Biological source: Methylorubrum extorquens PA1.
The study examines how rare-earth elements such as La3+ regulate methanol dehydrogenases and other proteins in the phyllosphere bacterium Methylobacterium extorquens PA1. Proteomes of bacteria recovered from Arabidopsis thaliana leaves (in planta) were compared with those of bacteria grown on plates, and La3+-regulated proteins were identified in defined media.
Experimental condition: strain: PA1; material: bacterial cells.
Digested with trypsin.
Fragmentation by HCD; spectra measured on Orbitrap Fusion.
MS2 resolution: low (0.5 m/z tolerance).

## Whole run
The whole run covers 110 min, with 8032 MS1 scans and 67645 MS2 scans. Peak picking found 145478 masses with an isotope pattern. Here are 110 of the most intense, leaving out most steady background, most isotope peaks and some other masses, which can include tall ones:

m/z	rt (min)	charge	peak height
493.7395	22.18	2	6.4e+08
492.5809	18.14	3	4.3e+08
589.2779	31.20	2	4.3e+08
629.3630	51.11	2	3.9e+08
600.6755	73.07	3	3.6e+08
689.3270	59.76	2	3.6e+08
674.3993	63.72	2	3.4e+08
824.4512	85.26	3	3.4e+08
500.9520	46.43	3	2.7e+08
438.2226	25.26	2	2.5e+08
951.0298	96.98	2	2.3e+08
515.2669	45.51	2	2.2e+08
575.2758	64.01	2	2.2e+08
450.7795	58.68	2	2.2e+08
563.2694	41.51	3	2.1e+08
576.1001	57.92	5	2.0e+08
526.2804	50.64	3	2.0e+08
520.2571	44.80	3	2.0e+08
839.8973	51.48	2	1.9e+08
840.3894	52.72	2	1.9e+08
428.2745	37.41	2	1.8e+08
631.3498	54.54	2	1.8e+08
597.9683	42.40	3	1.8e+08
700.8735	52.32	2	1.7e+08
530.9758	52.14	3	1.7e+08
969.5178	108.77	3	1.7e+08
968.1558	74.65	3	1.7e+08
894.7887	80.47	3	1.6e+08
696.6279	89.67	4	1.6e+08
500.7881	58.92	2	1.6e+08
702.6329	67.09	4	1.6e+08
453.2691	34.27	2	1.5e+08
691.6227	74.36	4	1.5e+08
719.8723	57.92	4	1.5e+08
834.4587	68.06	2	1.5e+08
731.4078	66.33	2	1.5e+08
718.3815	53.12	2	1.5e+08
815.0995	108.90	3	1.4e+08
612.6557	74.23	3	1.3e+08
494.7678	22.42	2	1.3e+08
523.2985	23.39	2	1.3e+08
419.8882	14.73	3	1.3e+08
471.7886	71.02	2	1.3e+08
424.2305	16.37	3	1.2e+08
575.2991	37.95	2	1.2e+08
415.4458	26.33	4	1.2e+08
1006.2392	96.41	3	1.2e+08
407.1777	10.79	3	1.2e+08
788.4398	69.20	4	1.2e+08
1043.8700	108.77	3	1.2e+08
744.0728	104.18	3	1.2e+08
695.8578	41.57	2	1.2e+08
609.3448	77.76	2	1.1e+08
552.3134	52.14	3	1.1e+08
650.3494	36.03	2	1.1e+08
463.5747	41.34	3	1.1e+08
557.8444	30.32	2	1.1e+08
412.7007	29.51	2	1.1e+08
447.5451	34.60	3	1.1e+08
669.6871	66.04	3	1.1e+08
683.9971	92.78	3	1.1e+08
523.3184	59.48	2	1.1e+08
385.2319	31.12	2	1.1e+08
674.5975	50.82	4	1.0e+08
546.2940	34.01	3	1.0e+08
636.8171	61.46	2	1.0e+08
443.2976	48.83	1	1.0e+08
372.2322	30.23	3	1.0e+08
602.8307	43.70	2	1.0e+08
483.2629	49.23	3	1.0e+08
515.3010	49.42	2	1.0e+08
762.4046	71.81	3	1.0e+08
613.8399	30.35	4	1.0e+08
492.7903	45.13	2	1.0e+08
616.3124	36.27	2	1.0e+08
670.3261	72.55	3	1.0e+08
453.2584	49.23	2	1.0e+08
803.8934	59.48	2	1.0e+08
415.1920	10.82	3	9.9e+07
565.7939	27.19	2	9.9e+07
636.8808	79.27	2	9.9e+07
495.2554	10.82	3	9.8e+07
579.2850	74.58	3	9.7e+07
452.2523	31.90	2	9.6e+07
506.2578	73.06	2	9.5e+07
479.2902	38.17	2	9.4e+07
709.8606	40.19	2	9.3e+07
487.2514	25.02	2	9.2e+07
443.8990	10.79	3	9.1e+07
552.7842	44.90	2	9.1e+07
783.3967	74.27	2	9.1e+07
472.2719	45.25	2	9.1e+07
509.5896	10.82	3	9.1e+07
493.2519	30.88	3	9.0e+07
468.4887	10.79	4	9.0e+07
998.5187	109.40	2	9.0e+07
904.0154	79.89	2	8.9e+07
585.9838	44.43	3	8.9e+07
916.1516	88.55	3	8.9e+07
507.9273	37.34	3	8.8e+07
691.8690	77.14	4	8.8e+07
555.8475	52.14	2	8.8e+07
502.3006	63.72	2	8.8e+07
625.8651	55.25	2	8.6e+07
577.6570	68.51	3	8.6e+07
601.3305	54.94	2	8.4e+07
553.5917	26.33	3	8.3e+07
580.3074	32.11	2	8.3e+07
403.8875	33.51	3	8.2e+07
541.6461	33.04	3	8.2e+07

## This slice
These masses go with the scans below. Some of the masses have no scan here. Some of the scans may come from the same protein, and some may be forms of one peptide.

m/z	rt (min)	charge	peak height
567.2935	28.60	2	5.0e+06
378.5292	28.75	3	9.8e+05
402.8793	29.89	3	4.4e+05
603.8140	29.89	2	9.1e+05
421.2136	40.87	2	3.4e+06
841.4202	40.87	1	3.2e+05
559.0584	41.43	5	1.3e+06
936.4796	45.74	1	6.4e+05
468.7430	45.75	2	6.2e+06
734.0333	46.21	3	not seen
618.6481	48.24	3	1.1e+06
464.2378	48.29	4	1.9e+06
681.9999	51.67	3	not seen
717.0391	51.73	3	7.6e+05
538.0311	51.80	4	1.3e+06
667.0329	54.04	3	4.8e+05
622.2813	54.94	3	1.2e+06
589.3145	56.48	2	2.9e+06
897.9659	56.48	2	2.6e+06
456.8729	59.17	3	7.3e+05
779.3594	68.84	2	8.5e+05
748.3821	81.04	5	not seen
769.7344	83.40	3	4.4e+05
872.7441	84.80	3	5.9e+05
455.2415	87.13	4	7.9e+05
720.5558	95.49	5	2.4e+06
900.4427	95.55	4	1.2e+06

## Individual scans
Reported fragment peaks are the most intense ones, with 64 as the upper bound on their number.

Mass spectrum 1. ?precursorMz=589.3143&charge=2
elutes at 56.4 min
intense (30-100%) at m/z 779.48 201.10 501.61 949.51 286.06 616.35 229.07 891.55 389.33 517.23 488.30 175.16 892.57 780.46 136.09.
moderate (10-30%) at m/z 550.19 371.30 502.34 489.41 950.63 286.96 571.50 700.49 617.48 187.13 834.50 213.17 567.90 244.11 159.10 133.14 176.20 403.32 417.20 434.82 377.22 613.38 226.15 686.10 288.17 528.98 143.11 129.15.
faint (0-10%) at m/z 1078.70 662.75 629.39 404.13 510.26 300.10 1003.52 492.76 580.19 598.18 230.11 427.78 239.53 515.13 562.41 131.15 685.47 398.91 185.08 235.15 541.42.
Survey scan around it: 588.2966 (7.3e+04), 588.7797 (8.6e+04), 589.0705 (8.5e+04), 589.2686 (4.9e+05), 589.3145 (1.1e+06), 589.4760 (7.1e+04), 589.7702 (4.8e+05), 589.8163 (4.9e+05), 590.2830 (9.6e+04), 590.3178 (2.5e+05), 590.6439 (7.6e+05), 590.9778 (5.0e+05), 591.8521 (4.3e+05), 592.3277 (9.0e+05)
Assignment: VEGLYVNLDR (confidence 0.99)
Source protein: Porin family protein (KEC54_16105, A0A1P8QT12, Methylorubrum extorquens)
Peaks accounted for:
175.16: y1
403.32: y3
517.23: y4
616.35: y5
779.48: y6
949.51: y8
1078.70: y9
229.07: b2
286.06: b3
562.41: b5
1003.52: b9
201.10: a2
371.30: a4
580.19: precursor-H2O(2+)
136.09: imm. Y
617.48: y5 13C
780.46: y6 13C
950.63: y8 13C

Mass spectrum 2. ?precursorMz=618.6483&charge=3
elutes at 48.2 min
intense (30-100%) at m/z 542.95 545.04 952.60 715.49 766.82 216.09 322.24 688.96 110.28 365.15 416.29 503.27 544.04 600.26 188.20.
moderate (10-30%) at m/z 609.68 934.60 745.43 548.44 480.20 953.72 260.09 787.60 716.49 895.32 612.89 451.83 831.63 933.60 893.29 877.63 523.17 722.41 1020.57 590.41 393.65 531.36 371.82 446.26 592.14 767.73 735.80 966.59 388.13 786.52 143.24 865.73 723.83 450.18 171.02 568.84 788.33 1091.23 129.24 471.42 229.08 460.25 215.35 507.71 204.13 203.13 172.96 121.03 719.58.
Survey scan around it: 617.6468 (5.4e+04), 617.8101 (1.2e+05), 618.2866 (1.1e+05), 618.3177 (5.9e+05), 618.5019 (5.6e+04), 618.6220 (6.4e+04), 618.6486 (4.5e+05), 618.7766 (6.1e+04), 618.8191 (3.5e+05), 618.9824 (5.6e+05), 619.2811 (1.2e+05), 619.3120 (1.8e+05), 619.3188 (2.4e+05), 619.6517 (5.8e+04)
Assignment: AGVHISTVHGEFAPEFR (confidence 0.99)
Source protein: coproporphyrinogen oxidase (hemF, A0A2N9AY61, Methylorubrum extorquens)
Peaks accounted for:
322.24: y2
548.44: y4
895.32: y7
952.60: y8
688.96: y12(2+)
745.43: y13(2+)
129.24: b2
365.15: b4
451.83: b9(2+)
480.20: b10(2+)
545.04: b11(2+)
766.82: b15(2+)
531.36: y4-NH3
471.42: b10-H2O(2+)
831.63: b16-H2O(2+)
612.89: precursor-H2O(3+)
110.28: imm. H
953.72: y8 13C

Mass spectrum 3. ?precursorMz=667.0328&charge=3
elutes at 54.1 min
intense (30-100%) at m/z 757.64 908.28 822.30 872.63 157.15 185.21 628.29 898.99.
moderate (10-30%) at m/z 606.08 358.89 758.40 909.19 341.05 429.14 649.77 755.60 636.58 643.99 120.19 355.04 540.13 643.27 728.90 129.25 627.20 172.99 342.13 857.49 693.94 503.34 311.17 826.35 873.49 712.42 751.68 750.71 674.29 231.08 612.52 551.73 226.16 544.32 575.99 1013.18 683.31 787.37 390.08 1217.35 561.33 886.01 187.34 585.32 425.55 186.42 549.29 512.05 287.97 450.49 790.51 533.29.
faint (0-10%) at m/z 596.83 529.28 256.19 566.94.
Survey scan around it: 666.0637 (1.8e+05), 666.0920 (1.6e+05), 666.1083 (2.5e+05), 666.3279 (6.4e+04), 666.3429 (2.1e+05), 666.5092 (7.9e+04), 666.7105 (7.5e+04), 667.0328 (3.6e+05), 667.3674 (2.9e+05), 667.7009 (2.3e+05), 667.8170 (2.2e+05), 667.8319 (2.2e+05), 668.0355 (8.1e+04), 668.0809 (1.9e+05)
Assignment: ALATEGAVAREEQGLIATAK (confidence 0.90)
Source protein: NAD(+) diphosphatase (Mchl_4911, B7KSK8, Methylorubrum extorquens)
Peaks accounted for:
390.08: y4
503.34: y5
643.99: y12(2+)
728.90: y14(2+)
757.64: y15(2+)
822.30: y16(2+)
872.63: y17(2+)
908.28: y18(2+)
185.21: b2
256.19: b3
898.99: y18-H2O(2+)
157.15: a2

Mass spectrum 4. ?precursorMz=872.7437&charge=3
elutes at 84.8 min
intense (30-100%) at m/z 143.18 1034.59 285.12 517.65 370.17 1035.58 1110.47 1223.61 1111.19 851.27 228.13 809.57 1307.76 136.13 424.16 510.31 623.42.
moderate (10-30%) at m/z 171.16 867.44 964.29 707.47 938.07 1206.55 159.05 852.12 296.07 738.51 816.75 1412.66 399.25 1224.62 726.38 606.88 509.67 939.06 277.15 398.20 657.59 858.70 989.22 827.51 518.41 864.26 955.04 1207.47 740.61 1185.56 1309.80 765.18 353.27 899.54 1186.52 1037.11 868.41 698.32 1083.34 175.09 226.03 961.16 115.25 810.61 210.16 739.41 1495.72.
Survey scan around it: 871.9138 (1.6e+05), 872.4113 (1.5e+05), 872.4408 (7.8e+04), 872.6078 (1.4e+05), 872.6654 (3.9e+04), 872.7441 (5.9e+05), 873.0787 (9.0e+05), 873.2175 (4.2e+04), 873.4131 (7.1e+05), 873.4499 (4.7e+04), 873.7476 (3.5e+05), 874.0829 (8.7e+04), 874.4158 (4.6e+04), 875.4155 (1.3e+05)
Assignment: GIGGIFYDYHWTGDPQADLAYTR (confidence 0.99)
Source protein: coproporphyrinogen oxidase (hemF, A0A2N9AY61, Methylorubrum extorquens)
Peaks accounted for:
175.09: y1
510.31: y4
623.42: y5
738.51: y6
809.57: y7
1034.59: y9
1206.55: y11
1307.76: y12
955.04: y16(2+)
1110.47: y18(2+)
740.61: y18(3+)
1223.61: y21(2+)
171.16: b2
228.13: b3
285.12: b4
398.20: b5
210.16: b3-H2O
143.18: a2
136.13: imm. Y
159.05: imm. W
739.41: y6 13C
810.61: y7 13C
1035.58: y9 13C
1207.47: y11 13C

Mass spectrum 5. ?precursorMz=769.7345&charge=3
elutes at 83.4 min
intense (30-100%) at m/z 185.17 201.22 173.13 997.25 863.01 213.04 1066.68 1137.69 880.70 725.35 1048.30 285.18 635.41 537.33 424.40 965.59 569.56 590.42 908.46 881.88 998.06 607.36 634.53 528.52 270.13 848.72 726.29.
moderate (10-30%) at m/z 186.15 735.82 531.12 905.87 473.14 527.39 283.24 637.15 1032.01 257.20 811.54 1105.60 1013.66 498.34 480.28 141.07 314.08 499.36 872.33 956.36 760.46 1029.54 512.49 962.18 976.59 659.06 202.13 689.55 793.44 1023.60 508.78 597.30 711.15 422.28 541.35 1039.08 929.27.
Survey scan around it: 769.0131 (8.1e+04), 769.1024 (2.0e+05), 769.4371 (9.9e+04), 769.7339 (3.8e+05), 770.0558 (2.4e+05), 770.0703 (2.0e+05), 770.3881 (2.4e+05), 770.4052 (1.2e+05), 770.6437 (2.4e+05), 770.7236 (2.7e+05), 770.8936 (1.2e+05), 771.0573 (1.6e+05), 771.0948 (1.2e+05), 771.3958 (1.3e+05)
Assignment: IVTALETLEAEATGPFHPDAPK (confidence 0.99)
Source protein: coproporphyrinogen oxidase (hemF, A0A2N9AY61, Methylorubrum extorquens)
Peaks accounted for:
527.39: y5
811.54: y7
908.46: y8
965.59: y9
1066.68: y10
1137.69: y11
569.56: y11(2+)
905.87: y17(2+)
962.18: y18(2+)
1048.30: y20(2+)
498.34: b5
997.25: b19(2+)
793.44: y7-H2O
185.17: a2
1013.66: a10
1023.60: b10-H2O or b20-H2O(2+)

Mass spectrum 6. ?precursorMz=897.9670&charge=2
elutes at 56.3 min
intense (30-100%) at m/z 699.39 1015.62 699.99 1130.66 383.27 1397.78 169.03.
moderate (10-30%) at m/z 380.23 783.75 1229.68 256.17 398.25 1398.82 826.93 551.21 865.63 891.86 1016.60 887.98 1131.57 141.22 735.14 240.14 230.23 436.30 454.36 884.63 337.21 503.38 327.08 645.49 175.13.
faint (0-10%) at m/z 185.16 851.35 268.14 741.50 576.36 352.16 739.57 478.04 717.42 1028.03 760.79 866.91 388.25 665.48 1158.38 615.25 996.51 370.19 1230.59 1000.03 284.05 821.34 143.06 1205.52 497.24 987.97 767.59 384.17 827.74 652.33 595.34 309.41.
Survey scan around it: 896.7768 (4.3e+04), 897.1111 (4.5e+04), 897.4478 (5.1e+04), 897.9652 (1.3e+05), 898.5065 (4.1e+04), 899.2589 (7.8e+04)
Assignment: AASPAPAVDPSSVAADQLK (confidence 0.99)
Source protein: UPF0335 protein BK022_24425 (BK022_24425, A0A1S1P472, Methylorubrum extorquens)
Peaks accounted for:
388.25: y3
503.38: y4
645.49: y6
1015.62: y10
1130.66: y11
1229.68: y12
615.25: y12(2+)
1397.78: y14
699.39: y14(2+)
735.14: y15(2+)
783.75: y16(2+)
826.93: y17(2+)
143.06: b2
230.23: b3
327.08: b4
398.25: b5
665.48: b8
309.41: b4-H2O
380.23: b5-H2O
1016.60: y10 13C
1131.57: y11 13C
1230.59: y12 13C
1398.82: y14 13C

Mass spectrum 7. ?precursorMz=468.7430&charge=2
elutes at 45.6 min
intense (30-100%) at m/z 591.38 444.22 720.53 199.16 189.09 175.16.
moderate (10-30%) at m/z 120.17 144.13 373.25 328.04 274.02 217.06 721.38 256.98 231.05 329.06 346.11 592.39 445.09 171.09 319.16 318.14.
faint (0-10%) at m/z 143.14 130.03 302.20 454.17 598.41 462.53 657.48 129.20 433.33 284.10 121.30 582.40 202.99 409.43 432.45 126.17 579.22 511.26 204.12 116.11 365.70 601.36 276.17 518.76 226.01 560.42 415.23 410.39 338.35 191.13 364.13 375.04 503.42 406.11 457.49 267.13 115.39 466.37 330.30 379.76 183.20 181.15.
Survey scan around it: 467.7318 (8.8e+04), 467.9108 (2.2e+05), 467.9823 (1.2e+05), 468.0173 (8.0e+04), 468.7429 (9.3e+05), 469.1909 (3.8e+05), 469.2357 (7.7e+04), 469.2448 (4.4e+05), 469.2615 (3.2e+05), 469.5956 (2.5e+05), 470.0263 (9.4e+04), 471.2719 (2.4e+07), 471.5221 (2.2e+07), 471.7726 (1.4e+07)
Assignment: DTEFAVVR (confidence 0.99)
Source protein: Porin family protein (KEC54_16105, A0A1P8QT12, Methylorubrum extorquens)
Peaks accounted for:
175.16: y1
373.25: y3
444.22: y4
591.38: y5
720.53: y6
217.06: b2
346.11: b3
199.16: b2-H2O
328.04: b3-H2O
189.09: a2
318.14: a3
120.17: imm. F
445.09: y4 13C
592.39: y5 13C
721.38: y6 13C

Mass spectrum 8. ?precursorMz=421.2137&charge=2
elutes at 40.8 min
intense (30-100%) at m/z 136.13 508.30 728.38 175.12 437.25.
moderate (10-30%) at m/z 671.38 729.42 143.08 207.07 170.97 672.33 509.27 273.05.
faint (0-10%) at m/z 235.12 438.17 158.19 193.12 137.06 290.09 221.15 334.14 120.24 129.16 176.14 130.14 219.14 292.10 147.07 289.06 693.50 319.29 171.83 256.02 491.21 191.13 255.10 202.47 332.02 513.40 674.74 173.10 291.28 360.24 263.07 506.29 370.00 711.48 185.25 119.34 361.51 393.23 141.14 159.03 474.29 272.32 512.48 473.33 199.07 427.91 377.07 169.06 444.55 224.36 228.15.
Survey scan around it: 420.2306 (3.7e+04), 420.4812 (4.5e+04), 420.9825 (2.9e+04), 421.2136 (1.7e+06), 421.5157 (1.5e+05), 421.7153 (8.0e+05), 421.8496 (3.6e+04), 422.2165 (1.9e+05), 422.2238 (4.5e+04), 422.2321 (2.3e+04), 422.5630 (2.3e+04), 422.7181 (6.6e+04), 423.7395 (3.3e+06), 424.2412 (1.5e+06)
Assignment: LGYAFDR (confidence 0.99)
Source protein: Porin family protein (KEC54_16105, A0A1P8QT12, Methylorubrum extorquens)
Peaks accounted for:
175.12: y1
290.09: y2
437.25: y3
508.30: y4
671.38: y5
728.38: y6
170.97: b2
334.14: b3
158.19: y1-NH3
273.05: y2-NH3
491.21: y4-NH3
143.08: a2
120.24: imm. F
136.13: imm. Y
438.17: y3 13C
509.27: y4 13C
672.33: y5 13C
729.42: y6 13C

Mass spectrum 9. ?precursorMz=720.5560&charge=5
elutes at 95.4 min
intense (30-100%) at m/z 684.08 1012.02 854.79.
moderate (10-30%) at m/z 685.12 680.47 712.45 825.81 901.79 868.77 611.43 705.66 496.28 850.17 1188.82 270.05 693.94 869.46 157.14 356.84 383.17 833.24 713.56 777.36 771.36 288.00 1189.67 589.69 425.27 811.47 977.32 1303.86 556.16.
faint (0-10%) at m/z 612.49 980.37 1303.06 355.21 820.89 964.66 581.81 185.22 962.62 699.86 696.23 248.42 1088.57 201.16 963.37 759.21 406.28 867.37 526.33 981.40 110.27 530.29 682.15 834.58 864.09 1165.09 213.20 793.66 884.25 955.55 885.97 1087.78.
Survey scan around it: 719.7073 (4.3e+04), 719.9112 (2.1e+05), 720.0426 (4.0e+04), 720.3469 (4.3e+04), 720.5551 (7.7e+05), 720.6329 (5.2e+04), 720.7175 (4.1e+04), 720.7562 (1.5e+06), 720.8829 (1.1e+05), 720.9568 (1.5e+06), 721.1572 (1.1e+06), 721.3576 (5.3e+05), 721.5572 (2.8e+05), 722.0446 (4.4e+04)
Assignment: LAPGDLFDVFRDEATGETPEHITFEVTDAHLR (confidence 0.90)
Source protein: Uncharacterized protein (KEC54_12935, A0AAX3WPG5, Methylorubrum extorquens)
Peaks accounted for:
425.27: y3
213.20: y3(2+)
496.28: y4
611.43: y5
712.45: y6
356.84: y6(2+)
811.47: y7
406.28: y7(2+)
1188.82: y10
833.24: y14(2+)
962.62: y25(3+)
185.22: b2
157.14: a2 or y1-H2O
110.27: imm. H
713.56: y6 13C
1189.67: y10 13C

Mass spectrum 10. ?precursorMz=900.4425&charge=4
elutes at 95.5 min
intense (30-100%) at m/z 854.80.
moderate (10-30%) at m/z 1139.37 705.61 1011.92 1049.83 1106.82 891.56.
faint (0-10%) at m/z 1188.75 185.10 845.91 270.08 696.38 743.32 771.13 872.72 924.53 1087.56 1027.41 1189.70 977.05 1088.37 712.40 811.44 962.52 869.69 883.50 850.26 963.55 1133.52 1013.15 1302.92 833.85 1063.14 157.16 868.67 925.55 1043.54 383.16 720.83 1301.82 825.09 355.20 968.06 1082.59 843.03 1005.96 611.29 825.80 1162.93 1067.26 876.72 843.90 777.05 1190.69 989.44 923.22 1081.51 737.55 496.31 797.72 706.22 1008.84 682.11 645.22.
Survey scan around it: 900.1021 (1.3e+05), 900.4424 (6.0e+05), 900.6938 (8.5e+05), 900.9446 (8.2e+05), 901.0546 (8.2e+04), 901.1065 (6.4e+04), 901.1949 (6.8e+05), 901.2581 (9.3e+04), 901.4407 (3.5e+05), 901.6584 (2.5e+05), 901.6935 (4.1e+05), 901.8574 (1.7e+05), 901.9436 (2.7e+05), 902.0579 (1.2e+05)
The same neutral mass as scan 9, at another charge and at about the same time. The peaks in common include that scan's b2, y4, y5, y6 and y10.
Assignment: LAPGDLFDVFRDEATGETPEHITFEVTDAHLR (confidence 0.99)
Source protein: Uncharacterized protein (KEC54_12935, A0AAX3WPG5, Methylorubrum extorquens)
Peaks accounted for:
496.31: y4
611.29: y5
712.40: y6
1087.56: y9
1188.75: y10
1301.82: y11
883.50: y15(2+)
891.56: y23(3+)
1011.92: y26(3+)
1106.82: y29(3+)
1139.37: y30(3+)
185.10: b2
696.38: b7-H2O
1189.70: y10 13C

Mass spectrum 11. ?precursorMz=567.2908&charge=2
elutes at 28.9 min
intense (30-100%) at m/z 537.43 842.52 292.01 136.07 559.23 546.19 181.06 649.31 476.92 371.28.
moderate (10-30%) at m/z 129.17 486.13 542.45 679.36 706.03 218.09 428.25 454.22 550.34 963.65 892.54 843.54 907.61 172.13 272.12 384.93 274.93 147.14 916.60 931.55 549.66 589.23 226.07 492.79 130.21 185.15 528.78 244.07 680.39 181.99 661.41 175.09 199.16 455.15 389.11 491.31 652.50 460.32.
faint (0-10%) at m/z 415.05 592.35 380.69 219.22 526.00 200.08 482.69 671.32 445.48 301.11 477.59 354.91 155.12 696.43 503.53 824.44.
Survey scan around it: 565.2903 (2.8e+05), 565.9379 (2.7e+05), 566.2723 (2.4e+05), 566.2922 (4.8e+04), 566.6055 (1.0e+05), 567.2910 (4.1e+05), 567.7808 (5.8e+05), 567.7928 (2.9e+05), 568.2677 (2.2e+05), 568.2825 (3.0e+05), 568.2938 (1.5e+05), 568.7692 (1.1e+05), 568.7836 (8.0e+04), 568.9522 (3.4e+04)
Assignment: YQYHNPLAK (confidence 0.99)
Source protein: Uncharacterized protein (KEC54_12935, A0AAX3WPG5, Methylorubrum extorquens)
Peaks accounted for:
147.14: y1
218.09: y2
428.25: y4
542.45: y5
679.36: y6
842.52: y7
292.01: b2
592.35: b4
129.17: y1-H2O
824.44: y7-H2O
274.93: b2-NH3
559.23: precursor-NH3(2+)
680.39: y6 13C
843.54: y7 13C

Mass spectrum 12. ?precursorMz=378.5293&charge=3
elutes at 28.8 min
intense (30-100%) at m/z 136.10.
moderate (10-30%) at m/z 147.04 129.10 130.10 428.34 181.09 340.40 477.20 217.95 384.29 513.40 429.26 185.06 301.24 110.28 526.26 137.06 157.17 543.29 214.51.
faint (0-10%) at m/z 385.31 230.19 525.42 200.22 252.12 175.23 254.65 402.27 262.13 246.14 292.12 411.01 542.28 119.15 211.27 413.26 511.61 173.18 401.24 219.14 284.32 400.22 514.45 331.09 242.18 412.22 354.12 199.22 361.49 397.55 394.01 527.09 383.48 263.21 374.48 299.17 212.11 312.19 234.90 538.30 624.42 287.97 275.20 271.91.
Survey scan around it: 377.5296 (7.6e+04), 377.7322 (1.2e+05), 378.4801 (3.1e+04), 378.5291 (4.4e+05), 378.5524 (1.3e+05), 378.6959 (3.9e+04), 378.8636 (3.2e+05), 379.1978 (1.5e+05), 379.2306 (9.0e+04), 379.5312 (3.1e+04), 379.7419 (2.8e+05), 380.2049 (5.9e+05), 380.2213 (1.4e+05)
The same neutral mass as scan 11, in a different charge state and at about the same time. Recurring here: that scan's b2, y1, y2, y4 and y5.
Assignment: YQYHNPLAK (confidence 0.99)
Source protein: Uncharacterized protein (KEC54_12935, A0AAX3WPG5, Methylorubrum extorquens)
Peaks accounted for:
147.04: y1
217.95: y2
428.34: y4
214.51: y4(2+)
542.28: y5
340.40: y6(2+)
292.12: b2
402.27: b6(2+)
129.10: y1-H2O
136.10: imm. Y

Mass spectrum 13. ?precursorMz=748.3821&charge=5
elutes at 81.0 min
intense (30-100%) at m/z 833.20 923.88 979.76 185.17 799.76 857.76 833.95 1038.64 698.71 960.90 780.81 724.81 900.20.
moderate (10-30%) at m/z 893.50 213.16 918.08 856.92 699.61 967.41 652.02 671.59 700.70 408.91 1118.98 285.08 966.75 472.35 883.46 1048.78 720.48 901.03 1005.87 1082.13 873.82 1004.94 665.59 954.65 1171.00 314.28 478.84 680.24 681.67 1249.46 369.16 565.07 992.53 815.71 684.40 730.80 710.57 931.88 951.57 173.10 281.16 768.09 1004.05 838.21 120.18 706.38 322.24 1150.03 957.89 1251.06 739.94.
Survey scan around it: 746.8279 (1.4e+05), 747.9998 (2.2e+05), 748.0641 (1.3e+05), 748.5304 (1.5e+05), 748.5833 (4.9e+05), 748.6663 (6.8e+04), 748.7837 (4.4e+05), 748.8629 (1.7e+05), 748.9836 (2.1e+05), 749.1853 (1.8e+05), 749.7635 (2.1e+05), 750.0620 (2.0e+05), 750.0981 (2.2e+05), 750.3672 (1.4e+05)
Assignment: IVTALETLEAEATGPFHPDAPKEAGTFEKTPWQR (confidence 0.99)
Source protein: coproporphyrinogen oxidase (hemF, A0A2N9AY61, Methylorubrum extorquens)
Peaks accounted for:
838.21: y14(2+)
979.76: y17(2+)
780.81: y20(3+)
799.76: y21(3+)
833.20: y22(3+)
856.92: y23(3+)
900.20: y24(3+)
923.88: y25(3+)
966.75: y26(3+)
213.16: b2
314.28: b3
883.46: b26(3+)
285.08: y2-H2O
185.17: a2
1249.46: y22(2+) or y10
120.18: imm. F

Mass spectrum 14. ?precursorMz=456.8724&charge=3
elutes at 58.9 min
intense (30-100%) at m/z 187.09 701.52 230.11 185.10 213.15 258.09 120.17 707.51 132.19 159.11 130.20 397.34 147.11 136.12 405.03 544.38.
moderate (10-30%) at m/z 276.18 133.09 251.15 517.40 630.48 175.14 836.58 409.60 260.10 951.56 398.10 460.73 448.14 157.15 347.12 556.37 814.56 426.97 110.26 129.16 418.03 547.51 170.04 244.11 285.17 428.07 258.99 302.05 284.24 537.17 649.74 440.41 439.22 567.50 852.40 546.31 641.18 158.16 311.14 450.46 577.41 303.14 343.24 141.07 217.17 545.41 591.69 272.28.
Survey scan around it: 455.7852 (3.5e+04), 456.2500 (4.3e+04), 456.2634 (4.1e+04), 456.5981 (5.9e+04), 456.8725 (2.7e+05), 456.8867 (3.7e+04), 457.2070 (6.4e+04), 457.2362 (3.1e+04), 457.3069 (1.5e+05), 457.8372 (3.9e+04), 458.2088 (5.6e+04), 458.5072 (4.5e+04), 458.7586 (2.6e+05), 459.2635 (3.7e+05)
Assignment: AWC[+57.0215]DEYFHLK (confidence 0.99)
Source protein: coproporphyrinogen oxidase (hemF, A0A2N9AY61, Methylorubrum extorquens)
Peaks accounted for:
147.11: y1
260.10: y2
397.34: y3
544.38: y4
707.51: y5
836.58: y6
951.56: y7
556.37: y8(2+)
649.74: y9(2+)
258.09: b2
129.16: y1-H2O
230.11: a2
110.26: imm. H
120.17: imm. F
136.12: imm. Y
159.11: imm. W
545.41: y4 13C

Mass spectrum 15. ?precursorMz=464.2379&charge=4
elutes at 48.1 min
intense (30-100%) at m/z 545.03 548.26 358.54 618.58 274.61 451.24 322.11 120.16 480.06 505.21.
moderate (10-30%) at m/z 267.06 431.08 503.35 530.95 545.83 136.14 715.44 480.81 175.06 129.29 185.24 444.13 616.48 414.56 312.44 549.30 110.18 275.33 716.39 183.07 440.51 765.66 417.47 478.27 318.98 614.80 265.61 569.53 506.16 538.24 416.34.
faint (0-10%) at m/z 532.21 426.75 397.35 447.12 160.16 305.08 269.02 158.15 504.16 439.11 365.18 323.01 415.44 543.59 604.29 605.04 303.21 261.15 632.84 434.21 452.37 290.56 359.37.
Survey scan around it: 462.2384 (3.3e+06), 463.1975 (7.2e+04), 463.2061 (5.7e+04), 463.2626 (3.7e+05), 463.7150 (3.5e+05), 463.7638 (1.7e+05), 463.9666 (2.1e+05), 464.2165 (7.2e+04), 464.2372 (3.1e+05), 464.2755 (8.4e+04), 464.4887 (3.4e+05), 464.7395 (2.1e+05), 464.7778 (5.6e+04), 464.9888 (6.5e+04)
Same neutral mass as scan 2, in a different charge state and at about the same time. Shared peaks include scan 2's b4, b10(2+), y2 and y4.
Assignment: AGVHISTVHGEFAPEFR (confidence 0.99)
Source protein: coproporphyrinogen oxidase (hemF, A0A2N9AY61, Methylorubrum extorquens)
Peaks accounted for:
175.06: y1
322.11: y2
451.24: y3
548.26: y4
274.61: y4(2+)
365.18: b4
183.07: b4(2+)
478.27: b5
480.06: b10(2+)
618.58: b12(2+)
434.21: y3-NH3
545.03: b11(2+) or y9(2+)
110.18: imm. H
120.16: imm. F
452.37: y3 13C
549.30: y4 13C

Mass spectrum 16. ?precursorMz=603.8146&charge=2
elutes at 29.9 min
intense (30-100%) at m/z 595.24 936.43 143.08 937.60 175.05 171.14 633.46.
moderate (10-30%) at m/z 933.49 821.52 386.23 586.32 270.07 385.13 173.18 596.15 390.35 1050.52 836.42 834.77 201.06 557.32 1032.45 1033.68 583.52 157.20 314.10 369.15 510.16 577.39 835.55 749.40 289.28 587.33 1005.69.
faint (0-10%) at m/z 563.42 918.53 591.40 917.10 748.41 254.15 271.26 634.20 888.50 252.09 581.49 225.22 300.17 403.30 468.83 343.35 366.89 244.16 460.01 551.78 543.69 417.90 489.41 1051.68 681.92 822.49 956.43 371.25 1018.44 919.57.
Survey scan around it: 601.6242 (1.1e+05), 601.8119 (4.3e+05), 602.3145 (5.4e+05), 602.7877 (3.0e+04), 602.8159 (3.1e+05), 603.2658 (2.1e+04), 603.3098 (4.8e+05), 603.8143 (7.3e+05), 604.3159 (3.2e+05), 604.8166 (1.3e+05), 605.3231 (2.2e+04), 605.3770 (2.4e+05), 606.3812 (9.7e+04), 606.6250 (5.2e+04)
Assignment: RNDTEFAVVR (confidence 0.99)
Source protein: a variant or close relative of Porin family protein (KEC54_16105, A0A1P8QT12, Methylorubrum extorquens)
Peaks accounted for:
175.05: y1
591.40: y5
821.52: y7
936.43: y8
468.83: y8(2+)
1050.52: y9
386.23: b3
417.90: b7(2+)
933.49: b8
1032.45: b9
157.20: y1-H2O
918.53: y8-H2O
254.15: b2-NH3
369.15: b3-NH3
595.24: precursor-H2O(2+)
822.49: y7 13C
937.60: y8 13C
1051.68: y9 13C

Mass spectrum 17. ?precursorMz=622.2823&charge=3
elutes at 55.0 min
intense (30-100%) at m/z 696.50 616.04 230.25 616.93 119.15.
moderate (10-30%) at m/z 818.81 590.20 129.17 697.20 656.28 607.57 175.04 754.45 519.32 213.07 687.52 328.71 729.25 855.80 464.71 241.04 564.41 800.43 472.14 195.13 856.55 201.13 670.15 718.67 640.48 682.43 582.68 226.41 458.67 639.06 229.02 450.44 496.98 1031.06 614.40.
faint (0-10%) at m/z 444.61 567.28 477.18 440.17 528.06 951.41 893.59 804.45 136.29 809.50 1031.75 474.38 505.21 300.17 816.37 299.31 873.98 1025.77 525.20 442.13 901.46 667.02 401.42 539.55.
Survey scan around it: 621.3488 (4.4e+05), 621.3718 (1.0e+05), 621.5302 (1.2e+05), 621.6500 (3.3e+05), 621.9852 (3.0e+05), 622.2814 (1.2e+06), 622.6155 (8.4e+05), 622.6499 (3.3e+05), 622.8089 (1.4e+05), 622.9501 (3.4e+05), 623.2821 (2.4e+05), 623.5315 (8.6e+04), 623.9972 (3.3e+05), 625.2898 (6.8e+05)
Assignment: TQEDPDTQFFHAC[+57.0215]LR (confidence 0.99)
Source protein: coproporphyrinogen oxidase (hemF, A0A2N9AY61, Methylorubrum extorquens)
Peaks accounted for:
175.04: y1
519.32: y4
656.28: y5
539.55: y8(2+)
590.20: y9(2+)
696.50: y11(2+)
230.25: b2
213.07: b2-NH3

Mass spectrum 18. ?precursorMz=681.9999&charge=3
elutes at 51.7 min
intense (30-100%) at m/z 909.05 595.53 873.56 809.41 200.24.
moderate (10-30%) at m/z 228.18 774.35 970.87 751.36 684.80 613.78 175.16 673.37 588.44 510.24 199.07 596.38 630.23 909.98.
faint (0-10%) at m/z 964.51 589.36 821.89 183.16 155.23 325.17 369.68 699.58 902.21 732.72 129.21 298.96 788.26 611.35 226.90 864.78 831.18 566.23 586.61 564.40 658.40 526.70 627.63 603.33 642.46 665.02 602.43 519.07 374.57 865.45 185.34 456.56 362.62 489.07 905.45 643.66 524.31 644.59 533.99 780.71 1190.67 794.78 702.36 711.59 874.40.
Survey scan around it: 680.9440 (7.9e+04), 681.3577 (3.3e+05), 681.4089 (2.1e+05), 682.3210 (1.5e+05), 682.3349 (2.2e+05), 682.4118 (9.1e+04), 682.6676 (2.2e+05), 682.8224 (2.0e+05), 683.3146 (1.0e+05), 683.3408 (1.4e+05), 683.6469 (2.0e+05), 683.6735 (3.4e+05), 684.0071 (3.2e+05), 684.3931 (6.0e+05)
Assignment: NLAQAWTEADREEQQVR (confidence 0.99)
Source protein: coproporphyrinogen oxidase (hemF, A0A2N9AY61, Methylorubrum extorquens)
Peaks accounted for:
175.16: y1
788.26: y6
630.23: y10(2+)
774.35: y12(2+)
809.41: y13(2+)
873.56: y14(2+)
909.05: y15(2+)
228.18: b2
821.89: b14(2+)
642.46: y5-NH3
200.24: a2

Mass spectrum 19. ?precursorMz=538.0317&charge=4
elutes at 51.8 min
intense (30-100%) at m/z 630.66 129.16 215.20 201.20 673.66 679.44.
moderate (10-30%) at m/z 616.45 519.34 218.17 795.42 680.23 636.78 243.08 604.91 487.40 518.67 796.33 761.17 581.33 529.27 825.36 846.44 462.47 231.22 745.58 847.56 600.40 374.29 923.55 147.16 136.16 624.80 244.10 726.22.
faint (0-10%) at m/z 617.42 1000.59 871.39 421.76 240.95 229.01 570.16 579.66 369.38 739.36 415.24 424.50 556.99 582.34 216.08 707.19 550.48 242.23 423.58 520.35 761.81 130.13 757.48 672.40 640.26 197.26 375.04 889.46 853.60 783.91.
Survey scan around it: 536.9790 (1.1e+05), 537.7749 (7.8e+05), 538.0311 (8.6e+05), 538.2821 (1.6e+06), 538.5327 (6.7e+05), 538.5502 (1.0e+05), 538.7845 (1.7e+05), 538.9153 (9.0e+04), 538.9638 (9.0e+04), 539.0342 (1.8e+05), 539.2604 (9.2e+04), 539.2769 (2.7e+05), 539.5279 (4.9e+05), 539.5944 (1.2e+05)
Assignment: LEEEKAGIAGDIKDVYAEAK (confidence 0.99)
Source protein: UPF0335 protein BK022_24425 (BK022_24425, A0A1S1P472, Methylorubrum extorquens)
Peaks accounted for:
147.16: y1
218.17: y2
581.33: y5
795.42: y7
923.55: y8
640.26: y12(2+)
761.17: y15(2+)
889.46: y17(2+)
679.44: y19(3+)
243.08: b2
757.48: b7
129.16: y1-H2O
739.36: b7-H2O
215.20: a2
672.40: a6
462.47: y8(2+) or b9-H2O(2+)
604.91: y11(2+) or b12-H2O(2+)
136.16: imm. Y
582.34: y5 13C

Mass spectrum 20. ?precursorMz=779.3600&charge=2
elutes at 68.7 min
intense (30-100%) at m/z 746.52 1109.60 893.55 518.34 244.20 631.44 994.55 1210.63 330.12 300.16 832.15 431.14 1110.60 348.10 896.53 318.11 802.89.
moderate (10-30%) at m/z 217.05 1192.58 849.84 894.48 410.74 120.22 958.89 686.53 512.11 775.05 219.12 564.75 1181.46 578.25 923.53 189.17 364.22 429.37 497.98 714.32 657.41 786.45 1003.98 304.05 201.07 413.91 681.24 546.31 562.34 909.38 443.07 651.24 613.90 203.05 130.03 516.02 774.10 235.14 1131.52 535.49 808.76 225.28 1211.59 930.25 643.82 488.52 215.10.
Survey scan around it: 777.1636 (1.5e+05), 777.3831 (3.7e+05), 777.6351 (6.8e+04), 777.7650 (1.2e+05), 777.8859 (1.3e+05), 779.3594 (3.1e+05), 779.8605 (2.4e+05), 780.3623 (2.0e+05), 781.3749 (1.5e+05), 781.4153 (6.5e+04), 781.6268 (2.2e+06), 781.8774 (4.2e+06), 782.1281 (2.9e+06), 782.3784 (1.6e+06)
Assignment: MSETDTFDLTLER (confidence 0.99)
Source protein: Uncharacterized protein (KEC54_12935, A0AAX3WPG5, Methylorubrum extorquens)
Peaks accounted for:
518.34: y4
631.44: y5
746.52: y6
893.55: y7
994.55: y8
497.98: y8(2+)
1109.60: y9
1210.63: y10
219.12: b2
348.10: b3
201.07: b2-H2O
330.12: b3-H2O
431.14: b4-H2O
909.38: b8-H2O
546.31: b5-H2O or y9-H2O(2+)
120.22: imm. F
894.48: y7 13C
1110.60: y9 13C
1211.59: y10 13C

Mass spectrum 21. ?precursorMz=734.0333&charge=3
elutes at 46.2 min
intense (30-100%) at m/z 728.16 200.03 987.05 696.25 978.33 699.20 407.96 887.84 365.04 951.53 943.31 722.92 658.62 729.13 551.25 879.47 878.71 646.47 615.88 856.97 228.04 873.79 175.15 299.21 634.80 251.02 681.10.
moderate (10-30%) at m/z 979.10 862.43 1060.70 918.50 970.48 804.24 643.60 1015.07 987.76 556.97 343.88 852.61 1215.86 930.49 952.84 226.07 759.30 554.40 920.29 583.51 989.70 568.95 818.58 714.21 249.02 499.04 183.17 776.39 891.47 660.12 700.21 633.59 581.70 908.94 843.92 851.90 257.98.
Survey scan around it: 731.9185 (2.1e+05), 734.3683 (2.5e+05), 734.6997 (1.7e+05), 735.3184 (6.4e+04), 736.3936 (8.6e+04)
Compared with scan 18, the neutral mass is about 156.10 Da heavier. The peaks in common include that scan's b2 and y1. Moved by the same mass, divided by the ion's charge: scan 18's y12(2+) to 851.90 (y13(2+) here), y13(2+) to 887.84 (y14(2+) here), y14(2+) to 951.53 (y15(2+) here), y15(2+) to 987.05 (y16(2+) here).
Assignment: NLAQAWTEADREEQQVRR (confidence 0.99)
Source protein: coproporphyrinogen oxidase (hemF, A0A2N9AY61, Methylorubrum extorquens)
Peaks accounted for:
175.15: y1
343.88: y5(2+)
759.30: y12(2+)
851.90: y13(2+)
887.84: y14(2+)
951.53: y15(2+)
987.05: y16(2+)
658.62: y16(3+)
696.25: y17(3+)
228.04: b2
299.21: b3
200.03: a2
634.80: y15(3+) or y10-H2O(2+)
728.16: precursor-H2O(3+)

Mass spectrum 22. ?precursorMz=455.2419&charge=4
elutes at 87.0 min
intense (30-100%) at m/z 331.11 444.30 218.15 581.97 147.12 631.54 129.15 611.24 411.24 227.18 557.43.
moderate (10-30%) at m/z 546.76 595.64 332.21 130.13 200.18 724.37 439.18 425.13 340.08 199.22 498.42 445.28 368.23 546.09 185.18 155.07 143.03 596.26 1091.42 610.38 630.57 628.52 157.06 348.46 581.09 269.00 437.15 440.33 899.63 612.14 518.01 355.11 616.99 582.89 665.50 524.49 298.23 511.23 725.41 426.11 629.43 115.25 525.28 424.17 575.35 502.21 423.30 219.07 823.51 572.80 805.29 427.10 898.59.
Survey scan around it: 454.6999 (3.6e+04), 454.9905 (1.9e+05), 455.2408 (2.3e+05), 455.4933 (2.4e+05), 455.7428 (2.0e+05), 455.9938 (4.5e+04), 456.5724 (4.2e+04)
Assignment: TAGITPAPALAAGPNAQPAE (confidence 0.60)
Source protein: Cytochrome ubiquinol oxidase subunit I (KEC54_21650, A0AAX3WBQ8, Methylorubrum extorquens), if the peptide is right
Peaks accounted for:
546.76: b13(2+)
595.64: b14(2+)
611.24: y6-H2O
155.07: b2-H2O
444.30: y4 or b5
612.14: y6-H2O 13C

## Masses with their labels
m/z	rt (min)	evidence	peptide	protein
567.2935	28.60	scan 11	YQYHNPLAK	Uncharacterized protein (A0AAX3WPG5)
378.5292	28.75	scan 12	YQYHNPLAK	Uncharacterized protein (A0AAX3WPG5)
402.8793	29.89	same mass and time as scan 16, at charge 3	RNDTEFAVVR	a variant or close relative of Porin family protein (A0A1P8QT12)
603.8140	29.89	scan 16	RNDTEFAVVR	a variant or close relative of Porin family protein (A0A1P8QT12)
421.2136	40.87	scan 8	LGYAFDR	Porin family protein (A0A1P8QT12)
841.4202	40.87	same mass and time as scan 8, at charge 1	LGYAFDR	Porin family protein (A0A1P8QT12)
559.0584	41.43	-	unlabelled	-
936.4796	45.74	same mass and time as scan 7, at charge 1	DTEFAVVR	Porin family protein (A0A1P8QT12)
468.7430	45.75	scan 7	DTEFAVVR	Porin family protein (A0A1P8QT12)
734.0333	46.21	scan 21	NLAQAWTEADREEQQVRR	hemF
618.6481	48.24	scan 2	AGVHISTVHGEFAPEFR	hemF
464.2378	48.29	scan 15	AGVHISTVHGEFAPEFR	hemF
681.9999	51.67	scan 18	NLAQAWTEADREEQQVR	hemF
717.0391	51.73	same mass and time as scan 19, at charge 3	LEEEKAGIAGDIKDVYAEAK	UPF0335 protein BK022_24425 (A0A1S1P472)
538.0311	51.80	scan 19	LEEEKAGIAGDIKDVYAEAK	UPF0335 protein BK022_24425 (A0A1S1P472)
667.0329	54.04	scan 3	ALATEGAVAREEQGLIATAK	NAD(+) diphosphatase (B7KSK8)
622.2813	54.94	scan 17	TQEDPDTQFFHAC[+57.0215]LR	hemF
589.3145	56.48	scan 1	VEGLYVNLDR	Porin family protein (A0A1P8QT12)
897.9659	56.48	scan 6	AASPAPAVDPSSVAADQLK	UPF0335 protein BK022_24425 (A0A1S1P472)
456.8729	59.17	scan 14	AWC[+57.0215]DEYFHLK	hemF
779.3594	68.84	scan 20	MSETDTFDLTLER	Uncharacterized protein (A0AAX3WPG5)
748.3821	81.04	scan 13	IVTALETLEAEATGPFHPDAPKEAGTFEKTPWQR	hemF
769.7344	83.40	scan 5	IVTALETLEAEATGPFHPDAPK	hemF
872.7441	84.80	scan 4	GIGGIFYDYHWTGDPQADLAYTR	hemF
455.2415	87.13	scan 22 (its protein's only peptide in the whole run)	TAGITPAPALAAGPNAQPAE (uncertain)	Cytochrome ubiquinol oxidase subunit I (A0AAX3WBQ8), if the peptide is right (rests on one peptide)
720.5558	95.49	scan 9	LAPGDLFDVFRDEATGETPEHITFEVTDAHLR	Uncharacterized protein (A0AAX3WPG5)
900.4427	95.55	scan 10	LAPGDLFDVFRDEATGETPEHITFEVTDAHLR	Uncharacterized protein (A0AAX3WPG5)

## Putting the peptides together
- Scans 1, 7, 8 and 16: 4 peptides of Porin family protein (KEC54_16105, A0A1P8QT12, Methylorubrum extorquens) or of its close relatives.
- Scans 2, 4, 5, 13, 14, 15, 17, 18 and 21: 8 peptides of coproporphyrinogen oxidase (hemF, A0A2N9AY61, Methylorubrum extorquens). These scans cover residues 33-66, 90-106, 166-180, 197-206, 213-235 and 252-269 of its 307 residues.
- Scans 6 and 19: 2 peptides of UPF0335 protein BK022_24425 (BK022_24425, A0A1S1P472, Methylorubrum extorquens). These scans cover residues 2-20 and 29-48 of its 88 residues.
- Scans 9, 10, 11, 12 and 20: 3 peptides of Uncharacterized protein (KEC54_12935, A0AAX3WPG5, Methylorubrum extorquens). These scans cover residues 1-13 and 84-124 of its 221 residues.